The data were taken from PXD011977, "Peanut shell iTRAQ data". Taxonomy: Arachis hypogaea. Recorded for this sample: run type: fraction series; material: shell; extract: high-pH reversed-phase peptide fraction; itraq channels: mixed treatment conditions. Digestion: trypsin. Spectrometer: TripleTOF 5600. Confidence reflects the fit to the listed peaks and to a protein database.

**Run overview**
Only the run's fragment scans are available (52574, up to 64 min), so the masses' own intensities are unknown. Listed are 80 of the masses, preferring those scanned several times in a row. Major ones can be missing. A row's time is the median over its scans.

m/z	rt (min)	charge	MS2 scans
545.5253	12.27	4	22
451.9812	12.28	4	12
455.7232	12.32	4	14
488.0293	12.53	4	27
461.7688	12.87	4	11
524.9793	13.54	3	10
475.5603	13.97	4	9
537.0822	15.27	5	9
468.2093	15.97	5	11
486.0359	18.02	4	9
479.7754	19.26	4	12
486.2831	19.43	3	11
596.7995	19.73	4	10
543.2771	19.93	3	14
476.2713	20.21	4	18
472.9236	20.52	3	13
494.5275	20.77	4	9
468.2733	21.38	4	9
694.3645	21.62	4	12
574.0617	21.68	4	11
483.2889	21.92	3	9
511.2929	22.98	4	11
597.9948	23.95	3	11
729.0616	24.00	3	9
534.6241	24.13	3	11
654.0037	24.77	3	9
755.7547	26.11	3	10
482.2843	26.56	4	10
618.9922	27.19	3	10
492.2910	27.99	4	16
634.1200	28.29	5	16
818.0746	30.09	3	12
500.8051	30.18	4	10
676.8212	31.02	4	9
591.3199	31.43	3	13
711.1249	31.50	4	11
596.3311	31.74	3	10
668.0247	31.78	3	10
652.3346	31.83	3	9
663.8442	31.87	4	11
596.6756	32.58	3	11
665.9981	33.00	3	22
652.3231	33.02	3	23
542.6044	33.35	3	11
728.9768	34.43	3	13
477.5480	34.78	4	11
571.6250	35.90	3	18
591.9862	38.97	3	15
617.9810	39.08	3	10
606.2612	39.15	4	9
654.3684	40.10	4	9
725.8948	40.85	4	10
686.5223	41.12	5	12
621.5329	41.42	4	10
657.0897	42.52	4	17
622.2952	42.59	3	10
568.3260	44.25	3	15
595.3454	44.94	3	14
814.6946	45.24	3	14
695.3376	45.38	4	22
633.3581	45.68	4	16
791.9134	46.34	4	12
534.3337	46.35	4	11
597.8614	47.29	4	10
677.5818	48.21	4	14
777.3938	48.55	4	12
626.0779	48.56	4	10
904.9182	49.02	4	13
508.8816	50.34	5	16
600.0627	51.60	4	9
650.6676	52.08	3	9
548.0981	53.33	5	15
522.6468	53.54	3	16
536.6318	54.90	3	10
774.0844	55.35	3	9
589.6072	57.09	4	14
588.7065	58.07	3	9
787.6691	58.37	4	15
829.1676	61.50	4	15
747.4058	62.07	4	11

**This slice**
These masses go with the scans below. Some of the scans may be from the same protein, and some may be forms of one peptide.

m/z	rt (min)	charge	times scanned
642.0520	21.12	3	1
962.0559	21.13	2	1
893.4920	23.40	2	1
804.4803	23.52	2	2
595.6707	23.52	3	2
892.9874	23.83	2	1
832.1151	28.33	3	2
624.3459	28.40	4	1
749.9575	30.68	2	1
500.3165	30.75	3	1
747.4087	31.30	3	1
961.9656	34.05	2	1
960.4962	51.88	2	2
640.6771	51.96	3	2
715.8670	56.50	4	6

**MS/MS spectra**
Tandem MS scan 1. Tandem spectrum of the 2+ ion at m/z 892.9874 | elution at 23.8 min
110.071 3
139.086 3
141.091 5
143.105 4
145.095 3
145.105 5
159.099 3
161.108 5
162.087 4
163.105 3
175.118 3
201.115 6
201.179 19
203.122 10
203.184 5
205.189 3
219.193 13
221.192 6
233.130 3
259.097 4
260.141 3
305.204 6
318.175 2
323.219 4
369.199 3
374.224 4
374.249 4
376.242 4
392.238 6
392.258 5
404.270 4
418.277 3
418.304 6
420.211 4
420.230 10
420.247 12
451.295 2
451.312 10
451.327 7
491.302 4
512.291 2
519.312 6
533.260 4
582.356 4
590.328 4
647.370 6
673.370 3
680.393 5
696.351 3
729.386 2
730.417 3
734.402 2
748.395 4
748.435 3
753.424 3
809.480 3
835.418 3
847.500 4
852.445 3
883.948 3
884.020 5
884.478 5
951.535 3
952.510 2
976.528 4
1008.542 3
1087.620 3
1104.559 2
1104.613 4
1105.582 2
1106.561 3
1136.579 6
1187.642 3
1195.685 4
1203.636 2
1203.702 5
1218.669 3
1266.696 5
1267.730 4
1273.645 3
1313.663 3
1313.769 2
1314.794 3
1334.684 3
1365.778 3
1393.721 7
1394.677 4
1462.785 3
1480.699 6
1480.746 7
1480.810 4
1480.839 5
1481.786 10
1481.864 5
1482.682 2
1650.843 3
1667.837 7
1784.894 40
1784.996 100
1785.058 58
Match: (itraq8)-DVAGTVEQVMK(itraq8), 90%
Assignments: 392.238 = a1 | 420.247 = b1 | 451.312 = y1 | 519.312 = b2 | 582.356 = y2 | 647.370 = b4 | 730.417 = b5-H2O | 809.480 = y4 | 884.478 = p-NH3^2 | 976.528 = b7 | 1195.685 = y8 | 1203.636 = b9 | 1266.696 = y9 | 1334.684 = b10 | 1365.778 = y10 | 1784.996 = p

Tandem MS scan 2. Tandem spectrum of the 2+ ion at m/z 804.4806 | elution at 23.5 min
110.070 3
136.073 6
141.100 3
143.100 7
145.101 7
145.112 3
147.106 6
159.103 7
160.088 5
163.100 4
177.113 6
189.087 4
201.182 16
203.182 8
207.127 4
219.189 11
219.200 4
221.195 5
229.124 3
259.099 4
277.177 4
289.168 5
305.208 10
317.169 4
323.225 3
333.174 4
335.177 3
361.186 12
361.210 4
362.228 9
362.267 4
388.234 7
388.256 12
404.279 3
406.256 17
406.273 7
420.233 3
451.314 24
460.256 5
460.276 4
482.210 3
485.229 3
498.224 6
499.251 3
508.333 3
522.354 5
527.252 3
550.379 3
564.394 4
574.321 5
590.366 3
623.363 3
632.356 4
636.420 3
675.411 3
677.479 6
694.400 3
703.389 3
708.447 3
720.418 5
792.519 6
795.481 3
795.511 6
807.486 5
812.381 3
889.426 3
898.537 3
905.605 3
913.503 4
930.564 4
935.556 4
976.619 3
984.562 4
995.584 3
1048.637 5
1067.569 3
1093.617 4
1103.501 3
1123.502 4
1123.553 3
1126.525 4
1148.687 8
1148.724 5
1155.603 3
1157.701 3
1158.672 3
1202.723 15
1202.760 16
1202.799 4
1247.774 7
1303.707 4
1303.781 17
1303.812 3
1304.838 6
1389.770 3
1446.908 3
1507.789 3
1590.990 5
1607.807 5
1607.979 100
Match: (itraq8)-TPEAIDILK(itraq8), 90%
Assignments: 305.208 = cleaved tag | 406.256 = b1 | 451.314 = y1 | 564.394 = y2 | 632.356 = b3 | 677.479 = y3 | 703.389 = b4 | 792.519 = y4 | 795.481 = p-H2O^2 | 905.605 = y5 | 913.503 = b6-H2O | 976.619 = y6 | 1202.723 = y8 | 1607.979 = p

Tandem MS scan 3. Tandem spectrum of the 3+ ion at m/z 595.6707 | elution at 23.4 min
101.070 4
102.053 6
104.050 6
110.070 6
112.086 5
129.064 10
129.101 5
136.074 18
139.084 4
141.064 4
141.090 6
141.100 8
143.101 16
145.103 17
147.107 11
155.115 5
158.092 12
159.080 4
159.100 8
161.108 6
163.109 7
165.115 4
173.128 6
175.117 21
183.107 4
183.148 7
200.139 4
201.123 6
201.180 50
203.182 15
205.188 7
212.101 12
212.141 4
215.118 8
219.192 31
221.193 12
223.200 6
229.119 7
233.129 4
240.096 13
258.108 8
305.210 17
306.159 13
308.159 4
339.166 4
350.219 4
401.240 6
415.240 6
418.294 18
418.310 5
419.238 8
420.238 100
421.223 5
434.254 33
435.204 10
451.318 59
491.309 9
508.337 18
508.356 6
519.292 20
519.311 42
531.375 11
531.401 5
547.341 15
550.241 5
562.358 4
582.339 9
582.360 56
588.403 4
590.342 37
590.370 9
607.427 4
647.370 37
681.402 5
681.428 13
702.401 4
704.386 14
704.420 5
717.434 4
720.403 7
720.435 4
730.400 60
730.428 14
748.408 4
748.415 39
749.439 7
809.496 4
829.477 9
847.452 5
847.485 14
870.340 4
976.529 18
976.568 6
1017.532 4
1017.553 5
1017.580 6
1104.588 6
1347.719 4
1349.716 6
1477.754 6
Same neutral mass as scan 1, in a different charge state and at about the same time. Shared peaks include that scan's b1, b2, b4, b7, y1, y2 and y4.
Match: (itraq8)-DVAGTVEQVMK(itraq8), 99%
Assignments: 101.070 = immonium Q | 173.128 = internal-TV-CO | 201.123 = internal-TV | 229.119 = internal-VE | 240.096 = internal-EQ-H2O | 258.108 = internal-EQ | 420.238 = b1 | 451.318 = y1 | 491.309 = a2 | 519.311 = b2 | 562.358 = a3 | 582.360 = y2 | 590.342 = b3 | 647.370 = b4 | 681.428 = y3 | 730.400 = b5-H2O | 748.415 = b5 | 809.496 = y4 | 829.477 = b6-H2O | 847.485 = b6 | 976.529 = b7 | 1104.588 = b8

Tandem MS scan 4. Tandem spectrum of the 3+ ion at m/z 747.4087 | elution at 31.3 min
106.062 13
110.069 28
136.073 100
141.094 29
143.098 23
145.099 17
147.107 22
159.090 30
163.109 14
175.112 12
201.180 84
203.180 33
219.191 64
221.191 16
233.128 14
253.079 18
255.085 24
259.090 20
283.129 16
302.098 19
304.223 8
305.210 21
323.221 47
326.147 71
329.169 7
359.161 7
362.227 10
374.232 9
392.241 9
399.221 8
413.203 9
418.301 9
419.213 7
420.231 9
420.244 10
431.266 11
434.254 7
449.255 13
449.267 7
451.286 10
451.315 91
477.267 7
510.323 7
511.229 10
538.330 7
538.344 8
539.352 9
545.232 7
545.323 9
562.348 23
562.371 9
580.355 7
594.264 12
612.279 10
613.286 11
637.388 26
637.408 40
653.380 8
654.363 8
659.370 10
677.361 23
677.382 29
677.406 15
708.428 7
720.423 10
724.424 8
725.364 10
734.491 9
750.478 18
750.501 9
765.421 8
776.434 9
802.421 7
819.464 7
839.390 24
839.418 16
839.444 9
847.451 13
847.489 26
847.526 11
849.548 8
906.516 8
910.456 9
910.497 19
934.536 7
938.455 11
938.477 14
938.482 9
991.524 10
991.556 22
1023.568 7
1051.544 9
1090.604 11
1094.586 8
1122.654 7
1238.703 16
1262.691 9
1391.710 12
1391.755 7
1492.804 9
Match: (itraq8)-GSLN(deam)AVSGVDGEVLWK(itraq8), 99%
Assignments: 159.090 = immonium W | 305.210 = cleaved tag | 362.227 = b1 | 449.267 = b2 | 451.315 = y1 | 562.348 = b3 | 637.388 = y2 | 659.370 = b4-H2O | 677.382 = b4 | 750.478 = y3 | 847.489 = b6 | 849.548 = y4 | 991.524 = b8 | 1090.604 = b9 | 1391.710 = b12 | 1492.804 = y11

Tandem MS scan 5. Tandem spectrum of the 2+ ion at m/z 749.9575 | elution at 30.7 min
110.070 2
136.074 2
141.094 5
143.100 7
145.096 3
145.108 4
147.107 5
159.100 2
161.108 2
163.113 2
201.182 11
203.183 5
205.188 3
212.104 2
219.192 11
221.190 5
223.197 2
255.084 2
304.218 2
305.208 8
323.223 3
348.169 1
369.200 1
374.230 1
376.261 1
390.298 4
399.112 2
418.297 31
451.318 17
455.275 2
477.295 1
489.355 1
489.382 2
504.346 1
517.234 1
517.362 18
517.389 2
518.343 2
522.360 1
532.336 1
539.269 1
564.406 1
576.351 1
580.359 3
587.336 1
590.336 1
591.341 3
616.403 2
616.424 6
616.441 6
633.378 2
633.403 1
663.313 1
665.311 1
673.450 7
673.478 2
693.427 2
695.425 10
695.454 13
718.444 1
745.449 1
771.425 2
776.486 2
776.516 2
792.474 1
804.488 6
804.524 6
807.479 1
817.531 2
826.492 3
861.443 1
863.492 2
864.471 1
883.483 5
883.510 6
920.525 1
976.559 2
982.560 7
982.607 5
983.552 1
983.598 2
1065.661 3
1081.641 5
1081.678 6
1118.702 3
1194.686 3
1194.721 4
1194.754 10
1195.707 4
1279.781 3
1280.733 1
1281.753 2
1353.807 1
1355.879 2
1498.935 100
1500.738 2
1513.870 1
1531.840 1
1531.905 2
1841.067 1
Match: (itraq8)-LVVGMPFK(itraq8), 99%
Assignments: 390.298 = a1 | 418.297 = b1 | 451.318 = y1 | 517.362 = b2 | 616.441 = b3 | 673.450 = b4 | 804.488 = b5 | 826.492 = y4 | 883.510 = y5 | 982.560 = y6 | 1081.641 = y7 | 1498.935 = p

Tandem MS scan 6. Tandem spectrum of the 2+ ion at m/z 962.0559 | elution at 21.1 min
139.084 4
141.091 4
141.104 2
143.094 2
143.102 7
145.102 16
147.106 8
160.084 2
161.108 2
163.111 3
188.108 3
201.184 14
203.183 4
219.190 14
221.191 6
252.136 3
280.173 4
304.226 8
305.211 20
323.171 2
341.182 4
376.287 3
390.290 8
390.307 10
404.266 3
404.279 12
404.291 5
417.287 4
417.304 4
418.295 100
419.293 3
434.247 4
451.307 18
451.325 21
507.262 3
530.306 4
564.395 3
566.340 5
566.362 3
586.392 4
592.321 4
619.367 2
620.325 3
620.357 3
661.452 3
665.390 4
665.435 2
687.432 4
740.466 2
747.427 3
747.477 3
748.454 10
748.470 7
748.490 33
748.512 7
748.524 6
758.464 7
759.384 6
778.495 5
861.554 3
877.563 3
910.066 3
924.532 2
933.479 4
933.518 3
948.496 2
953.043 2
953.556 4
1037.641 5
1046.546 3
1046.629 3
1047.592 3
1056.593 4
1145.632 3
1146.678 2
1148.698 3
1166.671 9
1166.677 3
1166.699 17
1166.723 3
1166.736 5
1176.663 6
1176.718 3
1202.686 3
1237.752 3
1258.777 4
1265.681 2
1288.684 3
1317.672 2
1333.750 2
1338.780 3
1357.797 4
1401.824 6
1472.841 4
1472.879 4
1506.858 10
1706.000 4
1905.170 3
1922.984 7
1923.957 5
Match: (itraq8)-VTNQGELVLVDK(itraq8), 90%
Assignments: 305.211 = cleaved tag | 376.287 = a1 | 404.279 = b1 | 451.325 = y1 | 566.340 = y2 | 619.367 = b3 | 747.427 = b4 | 778.495 = y4 | 877.563 = y5 | 933.479 = b6 | 953.556 = p-NH3^2 | 1145.632 = b8 | 1176.718 = y8 | 1357.797 = b10 | 1472.841 = b11

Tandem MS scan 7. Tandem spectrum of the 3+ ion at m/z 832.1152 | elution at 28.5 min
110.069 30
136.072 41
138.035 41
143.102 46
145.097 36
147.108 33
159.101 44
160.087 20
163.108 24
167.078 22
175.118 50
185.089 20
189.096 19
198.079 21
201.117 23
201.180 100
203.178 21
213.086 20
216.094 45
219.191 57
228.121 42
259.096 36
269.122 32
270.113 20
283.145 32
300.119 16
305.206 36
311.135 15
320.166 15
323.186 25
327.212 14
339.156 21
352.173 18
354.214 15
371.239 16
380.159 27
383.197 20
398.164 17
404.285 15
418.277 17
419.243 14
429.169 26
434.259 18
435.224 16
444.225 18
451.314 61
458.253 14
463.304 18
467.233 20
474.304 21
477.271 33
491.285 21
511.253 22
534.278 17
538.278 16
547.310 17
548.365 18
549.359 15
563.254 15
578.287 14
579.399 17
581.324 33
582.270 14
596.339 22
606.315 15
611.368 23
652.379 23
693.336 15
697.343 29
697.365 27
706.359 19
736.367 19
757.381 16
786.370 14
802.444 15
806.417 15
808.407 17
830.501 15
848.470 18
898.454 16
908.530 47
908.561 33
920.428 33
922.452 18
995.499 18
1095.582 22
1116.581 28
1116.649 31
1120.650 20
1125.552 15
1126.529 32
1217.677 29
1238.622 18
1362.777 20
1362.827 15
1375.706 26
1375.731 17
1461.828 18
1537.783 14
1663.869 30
Match: (itraq8)-WDEANIVEIESTK(itraq8)PVR, 90%
Assignments: 175.118 = y1 | 354.214 = y3-NH3 | 371.239 = y3 | 491.285 = b1 | 606.315 = b2 | 920.428 = b5 | 1120.650 = y7 | 1362.777 = y9 | 1461.828 = y10

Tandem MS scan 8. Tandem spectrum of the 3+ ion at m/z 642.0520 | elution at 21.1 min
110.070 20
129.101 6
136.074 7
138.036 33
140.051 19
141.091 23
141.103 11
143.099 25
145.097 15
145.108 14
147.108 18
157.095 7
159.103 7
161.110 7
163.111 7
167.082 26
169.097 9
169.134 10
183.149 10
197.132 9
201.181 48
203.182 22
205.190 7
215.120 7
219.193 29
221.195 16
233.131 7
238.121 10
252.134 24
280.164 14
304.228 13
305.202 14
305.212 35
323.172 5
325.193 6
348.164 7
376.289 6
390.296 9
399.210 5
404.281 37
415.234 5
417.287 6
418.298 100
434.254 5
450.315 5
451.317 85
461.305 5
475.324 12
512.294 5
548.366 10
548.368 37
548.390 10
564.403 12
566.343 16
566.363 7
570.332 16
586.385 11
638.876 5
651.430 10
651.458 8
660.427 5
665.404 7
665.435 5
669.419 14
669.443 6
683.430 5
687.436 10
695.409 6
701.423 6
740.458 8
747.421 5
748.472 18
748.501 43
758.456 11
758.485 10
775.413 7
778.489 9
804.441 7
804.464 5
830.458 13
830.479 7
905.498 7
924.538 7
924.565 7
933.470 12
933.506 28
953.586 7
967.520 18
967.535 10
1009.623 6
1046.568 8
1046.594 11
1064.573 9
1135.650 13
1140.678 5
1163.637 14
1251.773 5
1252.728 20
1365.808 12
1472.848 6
Match: (itraq8)-VTNQGELVLVDK(itraq8) at M+1, 99%
Assignments: 305.212 = cleaved tag | 376.289 = a1 | 404.281 = b1 | 451.317 = y1 | 566.343 = y2 | 665.404 = y3 | 747.421 = b4 | 778.489 = y4 | 804.441 = b5 | 905.498 = a6 | 933.506 = b6 | 1046.568 = b7 | 1472.848 = b11

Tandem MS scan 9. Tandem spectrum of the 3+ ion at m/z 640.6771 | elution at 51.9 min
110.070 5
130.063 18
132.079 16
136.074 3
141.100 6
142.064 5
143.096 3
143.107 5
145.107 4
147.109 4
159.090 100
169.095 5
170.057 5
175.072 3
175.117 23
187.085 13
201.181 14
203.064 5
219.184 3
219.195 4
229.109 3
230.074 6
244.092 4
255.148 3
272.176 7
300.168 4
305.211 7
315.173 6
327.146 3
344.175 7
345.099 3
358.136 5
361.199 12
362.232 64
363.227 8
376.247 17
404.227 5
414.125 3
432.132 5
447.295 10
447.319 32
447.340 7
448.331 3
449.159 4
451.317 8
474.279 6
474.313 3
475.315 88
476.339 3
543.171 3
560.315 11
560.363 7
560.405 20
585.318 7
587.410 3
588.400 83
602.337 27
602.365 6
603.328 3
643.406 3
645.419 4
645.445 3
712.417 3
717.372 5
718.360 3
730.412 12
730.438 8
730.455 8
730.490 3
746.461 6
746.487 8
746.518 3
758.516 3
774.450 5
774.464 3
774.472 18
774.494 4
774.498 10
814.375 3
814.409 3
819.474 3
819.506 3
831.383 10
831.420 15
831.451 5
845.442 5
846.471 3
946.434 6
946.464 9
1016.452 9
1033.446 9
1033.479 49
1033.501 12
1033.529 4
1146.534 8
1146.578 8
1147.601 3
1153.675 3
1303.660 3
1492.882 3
Match: (itraq8)-GLLWLSDNDQLWR, 99%
Assignments: 159.090 = immonium W | 175.072 = internal-SD-CO | 175.117 = y1 | 203.064 = internal-SD | 230.074 = internal-DN | 244.092 = internal-DQ | 272.176 = internal-LW-CO | 300.168 = internal-LW | 305.211 = cleaved tag | 344.175 = y2-NH3 | 358.136 = internal-NDQ | 361.199 = y2 | 362.232 = b1 | 432.132 = internal-SDND | 447.319 = a2 | 474.279 = y3 | 475.315 = b2 | 560.405 = a3 | 585.318 = y4-NH3 | 588.400 = b3 | 602.337 = y4 | 717.372 = y5 | 746.487 = a4 | 774.472 = b4 | 814.375 = y6-NH3 | 831.420 = y6 | 946.434 = y7 | 1016.452 = y8-NH3 | 1033.479 = y8 | 1146.534 = y9

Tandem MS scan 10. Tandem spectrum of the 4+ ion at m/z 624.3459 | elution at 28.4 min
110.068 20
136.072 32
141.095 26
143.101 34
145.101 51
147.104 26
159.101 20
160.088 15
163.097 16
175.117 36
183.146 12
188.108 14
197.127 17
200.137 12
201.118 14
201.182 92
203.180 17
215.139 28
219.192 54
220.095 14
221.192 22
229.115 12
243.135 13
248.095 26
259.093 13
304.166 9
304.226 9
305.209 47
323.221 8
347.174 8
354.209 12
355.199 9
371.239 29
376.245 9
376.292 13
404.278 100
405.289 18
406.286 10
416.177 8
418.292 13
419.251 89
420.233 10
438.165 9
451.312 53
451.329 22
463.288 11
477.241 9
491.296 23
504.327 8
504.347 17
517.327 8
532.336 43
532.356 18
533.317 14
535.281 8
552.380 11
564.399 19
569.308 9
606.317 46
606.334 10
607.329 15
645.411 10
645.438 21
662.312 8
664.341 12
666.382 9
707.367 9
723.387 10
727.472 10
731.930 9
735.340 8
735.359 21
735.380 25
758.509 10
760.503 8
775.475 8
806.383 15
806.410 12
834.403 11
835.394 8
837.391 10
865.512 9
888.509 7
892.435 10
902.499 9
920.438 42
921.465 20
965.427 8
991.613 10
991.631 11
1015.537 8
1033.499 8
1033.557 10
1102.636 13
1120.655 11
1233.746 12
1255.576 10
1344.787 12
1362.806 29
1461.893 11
The same neutral mass as scan 7, at another charge and at about the same time. Recurring here: that scan's b1, b2, b5, y1, y3, y7 and y9.
Match: (itraq8)-WDEANIVEIESTK(itraq8)PVR, 99%
Assignments: 175.117 = y1 | 305.209 = cleaved tag | 354.209 = y3-NH3 | 371.239 = y3 | 463.288 = a1 | 491.296 = b1 | 606.317 = b2 | 707.367 = a3 | 735.359 = b3 | 806.410 = b4 | 920.438 = b5 | 991.613 = y6 | 1102.636 = y7-H2O | 1120.655 = y7 | 1233.746 = y8 | 1344.787 = y9-H2O | 1362.806 = y9

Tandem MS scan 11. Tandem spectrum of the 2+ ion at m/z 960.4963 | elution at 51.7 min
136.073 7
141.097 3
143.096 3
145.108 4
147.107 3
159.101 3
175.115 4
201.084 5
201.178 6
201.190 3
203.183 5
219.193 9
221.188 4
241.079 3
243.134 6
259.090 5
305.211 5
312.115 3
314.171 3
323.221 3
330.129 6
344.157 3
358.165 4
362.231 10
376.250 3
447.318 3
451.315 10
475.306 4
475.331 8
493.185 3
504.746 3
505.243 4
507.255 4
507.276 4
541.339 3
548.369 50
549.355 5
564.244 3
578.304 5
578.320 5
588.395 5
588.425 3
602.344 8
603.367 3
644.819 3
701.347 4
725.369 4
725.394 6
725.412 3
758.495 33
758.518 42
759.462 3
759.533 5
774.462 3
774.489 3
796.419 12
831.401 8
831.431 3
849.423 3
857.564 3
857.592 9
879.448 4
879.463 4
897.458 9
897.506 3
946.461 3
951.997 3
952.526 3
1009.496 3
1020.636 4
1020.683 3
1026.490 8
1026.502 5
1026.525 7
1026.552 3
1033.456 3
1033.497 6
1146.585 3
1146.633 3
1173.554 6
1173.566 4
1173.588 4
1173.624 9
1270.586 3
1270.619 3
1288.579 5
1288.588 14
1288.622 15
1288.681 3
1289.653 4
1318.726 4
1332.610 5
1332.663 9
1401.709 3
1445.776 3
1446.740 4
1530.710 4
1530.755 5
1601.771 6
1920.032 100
Same neutral mass as scan 9, at another charge and at about the same time. Recurring here: scan 9's b1, b2, b3, b4, y1, y4, y6 and y8.
Match: (itraq8)-GLLWLSDNDQLWR, 90%
Assignments: 175.115 = y1 | 305.211 = cleaved tag | 362.231 = b1 | 447.318 = a2 | 475.306 = b2 | 588.395 = b3 | 602.344 = y4 | 774.462 = b4 | 831.401 = y6 | 951.997 = p-NH3^2 | 1033.456 = y8 | 1332.610 = y10 | 1446.740 = b10

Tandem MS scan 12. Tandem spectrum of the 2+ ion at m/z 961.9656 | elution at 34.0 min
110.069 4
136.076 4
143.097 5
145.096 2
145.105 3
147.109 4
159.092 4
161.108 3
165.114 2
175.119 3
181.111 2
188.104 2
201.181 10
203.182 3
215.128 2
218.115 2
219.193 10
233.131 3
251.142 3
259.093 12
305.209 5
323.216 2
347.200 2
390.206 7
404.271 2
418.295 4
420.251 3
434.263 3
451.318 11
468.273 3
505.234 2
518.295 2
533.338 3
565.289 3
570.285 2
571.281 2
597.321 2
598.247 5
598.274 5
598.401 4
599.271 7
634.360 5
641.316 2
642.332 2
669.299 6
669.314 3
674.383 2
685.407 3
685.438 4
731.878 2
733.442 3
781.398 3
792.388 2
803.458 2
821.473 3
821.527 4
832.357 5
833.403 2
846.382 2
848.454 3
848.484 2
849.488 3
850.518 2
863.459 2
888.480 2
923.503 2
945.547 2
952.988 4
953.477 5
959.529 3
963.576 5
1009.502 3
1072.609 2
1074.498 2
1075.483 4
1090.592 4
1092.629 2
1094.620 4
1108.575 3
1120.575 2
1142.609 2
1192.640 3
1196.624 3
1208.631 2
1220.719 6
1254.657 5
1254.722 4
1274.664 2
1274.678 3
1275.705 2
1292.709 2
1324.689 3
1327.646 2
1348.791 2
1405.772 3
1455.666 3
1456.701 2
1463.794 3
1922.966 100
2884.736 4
Match: (itraq8)-YEMSVVEIYDQSR, 90%
Assignments: 136.076 = immonium Y | 175.119 = y1 | 390.206 = y3 | 468.273 = b1 | 505.234 = y4 | 597.321 = b2 | 781.398 = y6 | 952.988 = p-H2O^2 | 953.477 = p-NH3^2 | 1009.502 = y8 | 1108.575 = y9 | 1455.666 = y12

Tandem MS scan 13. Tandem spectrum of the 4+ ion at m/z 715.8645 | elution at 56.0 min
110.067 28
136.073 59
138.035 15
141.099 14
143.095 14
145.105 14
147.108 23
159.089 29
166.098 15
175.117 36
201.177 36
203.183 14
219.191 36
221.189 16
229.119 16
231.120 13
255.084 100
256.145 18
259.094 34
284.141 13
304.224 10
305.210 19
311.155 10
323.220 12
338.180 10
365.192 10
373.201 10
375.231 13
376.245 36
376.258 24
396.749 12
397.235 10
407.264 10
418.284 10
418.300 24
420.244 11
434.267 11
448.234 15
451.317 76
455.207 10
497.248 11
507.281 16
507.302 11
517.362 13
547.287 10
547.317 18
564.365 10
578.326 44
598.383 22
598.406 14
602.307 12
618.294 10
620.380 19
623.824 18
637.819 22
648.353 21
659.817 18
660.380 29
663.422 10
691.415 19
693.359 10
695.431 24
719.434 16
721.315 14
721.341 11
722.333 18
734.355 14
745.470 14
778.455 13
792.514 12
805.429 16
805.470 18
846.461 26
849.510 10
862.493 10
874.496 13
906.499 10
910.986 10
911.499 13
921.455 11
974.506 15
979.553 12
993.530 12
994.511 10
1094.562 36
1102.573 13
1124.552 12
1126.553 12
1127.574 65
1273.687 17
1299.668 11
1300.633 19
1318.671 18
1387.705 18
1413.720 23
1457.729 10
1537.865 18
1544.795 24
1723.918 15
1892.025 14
Match: (itraq8)-ALMVMEDHSLLLVQ(deam)QGEIVWSR at M+1, 85%
Assignments: 159.089 = immonium W | 175.117 = y1 | 305.210 = cleaved tag | 376.245 = b1 | 448.234 = y3 | 547.287 = y4 | 620.380 = b3 | 659.817 = b9^2 | 660.380 = y5 | 719.434 = b4 | 846.461 = y7 | 974.506 = y8 | 1094.562 = b7 | 1299.668 = b20^2 | 1300.633 = b9-H2O | 1413.720 = b10-H2O | 1544.795 = b11

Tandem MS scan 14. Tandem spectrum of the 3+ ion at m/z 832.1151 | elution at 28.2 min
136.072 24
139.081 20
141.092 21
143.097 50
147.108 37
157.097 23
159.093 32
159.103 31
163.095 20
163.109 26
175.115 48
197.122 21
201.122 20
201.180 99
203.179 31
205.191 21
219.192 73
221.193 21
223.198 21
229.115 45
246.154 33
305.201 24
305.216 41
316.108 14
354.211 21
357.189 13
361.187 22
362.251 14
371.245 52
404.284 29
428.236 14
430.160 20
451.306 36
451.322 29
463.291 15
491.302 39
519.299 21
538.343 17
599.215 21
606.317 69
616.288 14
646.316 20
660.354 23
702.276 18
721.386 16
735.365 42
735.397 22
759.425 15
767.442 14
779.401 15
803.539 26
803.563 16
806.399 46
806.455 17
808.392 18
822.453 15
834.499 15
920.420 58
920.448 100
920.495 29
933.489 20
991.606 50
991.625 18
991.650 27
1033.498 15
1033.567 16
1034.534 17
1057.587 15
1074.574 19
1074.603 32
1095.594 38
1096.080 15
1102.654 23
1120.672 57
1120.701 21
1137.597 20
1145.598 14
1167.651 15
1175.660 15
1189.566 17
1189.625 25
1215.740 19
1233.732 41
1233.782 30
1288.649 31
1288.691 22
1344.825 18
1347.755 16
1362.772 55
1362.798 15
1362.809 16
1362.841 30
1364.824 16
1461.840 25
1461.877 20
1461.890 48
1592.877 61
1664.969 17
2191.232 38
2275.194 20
The same precursor as scan 7 and at about the same time. Recurring here: that scan's b2, b5, y3, y7, y9 and y10.
Match: (itraq8)-WDEANIVEIESTK(itraq8)PVR, 99%
Assignments: 159.093 = immonium W | 305.216 = cleaved tag | 354.211 = y3-NH3 | 371.245 = y3 | 430.160 = internal-DEAN | 463.291 = a1 | 606.317 = b2 | 735.365 = b3 | 803.539 = y4 | 806.399 = b4 | 920.448 = b5 | 991.625 = y6 | 1102.654 = y7-H2O | 1120.672 = y7 | 1215.740 = y8-H2O | 1233.732 = y8 | 1362.798 = y9 | 1461.840 = y10

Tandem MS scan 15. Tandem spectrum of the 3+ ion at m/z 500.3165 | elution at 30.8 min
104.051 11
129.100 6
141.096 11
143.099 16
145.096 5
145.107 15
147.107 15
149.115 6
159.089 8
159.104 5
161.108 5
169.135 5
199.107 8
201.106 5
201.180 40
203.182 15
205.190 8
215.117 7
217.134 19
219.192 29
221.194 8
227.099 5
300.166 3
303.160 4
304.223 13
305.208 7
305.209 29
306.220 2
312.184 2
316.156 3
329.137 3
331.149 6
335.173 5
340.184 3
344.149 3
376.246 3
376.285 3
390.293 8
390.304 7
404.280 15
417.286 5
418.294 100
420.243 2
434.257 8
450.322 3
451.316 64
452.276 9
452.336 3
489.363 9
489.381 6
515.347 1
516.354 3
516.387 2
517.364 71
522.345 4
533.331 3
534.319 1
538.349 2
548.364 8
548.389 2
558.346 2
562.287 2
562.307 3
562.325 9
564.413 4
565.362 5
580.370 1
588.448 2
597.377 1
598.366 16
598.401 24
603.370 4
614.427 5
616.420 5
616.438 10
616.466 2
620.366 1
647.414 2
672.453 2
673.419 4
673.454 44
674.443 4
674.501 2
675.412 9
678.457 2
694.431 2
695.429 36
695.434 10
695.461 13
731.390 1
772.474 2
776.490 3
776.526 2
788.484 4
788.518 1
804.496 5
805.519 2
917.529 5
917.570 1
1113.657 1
Same neutral mass as scan 5, in a different charge state and at about the same time. Shared peaks include scan 5's b1, b2, b3, b4, b5 and y1.
Match: (itraq8)-LVVGMPFK(itraq8), 95%
Assignments: 104.051 = immonium M | 305.209 = cleaved tag | 390.304 = a1 | 418.294 = b1 | 451.316 = y1 | 489.363 = a2 | 517.364 = b2 | 588.448 = a3 | 616.438 = b3 | 673.454 = b4 | 695.434 = y3 | 804.496 = b5

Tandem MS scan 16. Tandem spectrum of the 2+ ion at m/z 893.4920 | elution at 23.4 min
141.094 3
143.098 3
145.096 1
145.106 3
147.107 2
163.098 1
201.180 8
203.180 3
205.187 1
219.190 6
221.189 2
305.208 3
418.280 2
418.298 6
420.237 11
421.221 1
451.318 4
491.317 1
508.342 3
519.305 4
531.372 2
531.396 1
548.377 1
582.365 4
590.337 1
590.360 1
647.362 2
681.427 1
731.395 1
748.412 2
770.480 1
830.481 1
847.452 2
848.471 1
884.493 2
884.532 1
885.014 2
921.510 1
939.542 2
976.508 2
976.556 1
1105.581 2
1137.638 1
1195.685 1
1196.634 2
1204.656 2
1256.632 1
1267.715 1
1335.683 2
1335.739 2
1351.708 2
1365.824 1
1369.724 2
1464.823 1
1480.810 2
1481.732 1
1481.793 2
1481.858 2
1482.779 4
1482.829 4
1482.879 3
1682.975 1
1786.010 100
Compared with scan 3, this peptide measures about 0.98 Da heavier. Recurring here: that scan's b2, b3, b4, b5, b7, y1, y2 and y3. Moved by the same mass: that scan's b8 to 1105.581.
Match: (itraq8)-DVAGTVEQ(deam)VMK(itraq8), 95%
Assignments: 420.237 = b1 | 451.318 = y1 | 491.317 = a2 | 519.305 = b2 | 582.365 = y2 | 590.337 = b3 | 647.362 = b4 | 681.427 = y3 | 748.412 = b5 | 884.493 = p-H2O^2 | 921.510 = y5-H2O | 976.508 = b7 | 1105.581 = b8 | 1196.634 = y8 | 1204.656 = b9 | 1335.683 = b10

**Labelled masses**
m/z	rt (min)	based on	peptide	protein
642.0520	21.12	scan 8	(itraq8)-VTNQGELVLVDK(itraq8) at M+1	ER membrane protein complex subunit 1 (A0A445B4I2)
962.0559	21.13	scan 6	(itraq8)-VTNQGELVLVDK(itraq8)	ER membrane protein complex subunit 1 (A0A445B4I2)
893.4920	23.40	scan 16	(itraq8)-DVAGTVEQ(deam)VMK(itraq8)	4-hydroxy-3-methylbut-2-en-1-yl diphosphate synthase (ferredoxin), chloroplastic (A0A445BVW2)
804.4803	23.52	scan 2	(itraq8)-TPEAIDILK(itraq8)	ER membrane protein complex subunit 1 (A0A445B4I2)
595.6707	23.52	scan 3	(itraq8)-DVAGTVEQVMK(itraq8)	4-hydroxy-3-methylbut-2-en-1-yl diphosphate synthase (ferredoxin), chloroplastic (A0A445BVW2)
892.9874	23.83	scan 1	(itraq8)-DVAGTVEQVMK(itraq8)	4-hydroxy-3-methylbut-2-en-1-yl diphosphate synthase (ferredoxin), chloroplastic (A0A445BVW2)
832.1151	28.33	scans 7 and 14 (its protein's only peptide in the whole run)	(itraq8)-WDEANIVEIESTK(itraq8)PVR	SIS domain-containing protein (A0A444XW93) (rests on one peptide)
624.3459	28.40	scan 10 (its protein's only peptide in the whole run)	(itraq8)-WDEANIVEIESTK(itraq8)PVR	SIS domain-containing protein (A0A444XW93) (rests on one peptide)
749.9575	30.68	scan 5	(itraq8)-LVVGMPFK(itraq8)	4-hydroxy-3-methylbut-2-en-1-yl diphosphate synthase (ferredoxin), chloroplastic (A0A445BVW2)
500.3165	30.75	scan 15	(itraq8)-LVVGMPFK(itraq8)	4-hydroxy-3-methylbut-2-en-1-yl diphosphate synthase (ferredoxin), chloroplastic (A0A445BVW2)
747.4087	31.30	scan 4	(itraq8)-GSLN(deam)AVSGVDGEVLWK(itraq8)	ER membrane protein complex subunit 1 (A0A445B4I2)
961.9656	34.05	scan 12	(itraq8)-YEMSVVEIYDQSR	ER membrane protein complex subunit 1 (A0A445B4I2)
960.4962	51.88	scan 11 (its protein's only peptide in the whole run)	(itraq8)-GLLWLSDNDQLWR	Spermidine hydroxycinnamoyl transferase (A0A444Z027) (rests on one peptide)
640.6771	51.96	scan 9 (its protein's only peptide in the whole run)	(itraq8)-GLLWLSDNDQLWR	Spermidine hydroxycinnamoyl transferase (A0A444Z027) (rests on one peptide)
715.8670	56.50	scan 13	(itraq8)-ALMVMEDHSLLLVQ(deam)QGEIVWSR at M+1	ER membrane protein complex subunit 1 (A0A445B4I2)

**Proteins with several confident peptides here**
- Scans 1, 3, 5, 15 and 16: 2 peptides of 4-hydroxy-3-methylbut-2-en-1-yl diphosphate synthase (ferredoxin), chloroplastic (Ahy_A08g039301, A0A445BVW2). These scans cover residues 187-197 and 509-516 of its 812 residues.
- Scans 2, 4, 6, 8, 12 and 13: 5 peptides of ER membrane protein complex subunit 1 (Ahy_A10g048168, A0A445B4I2). These scans cover residues 153-168, 297-308, 385-406, 614-622 and 779-791 of its 981 residues.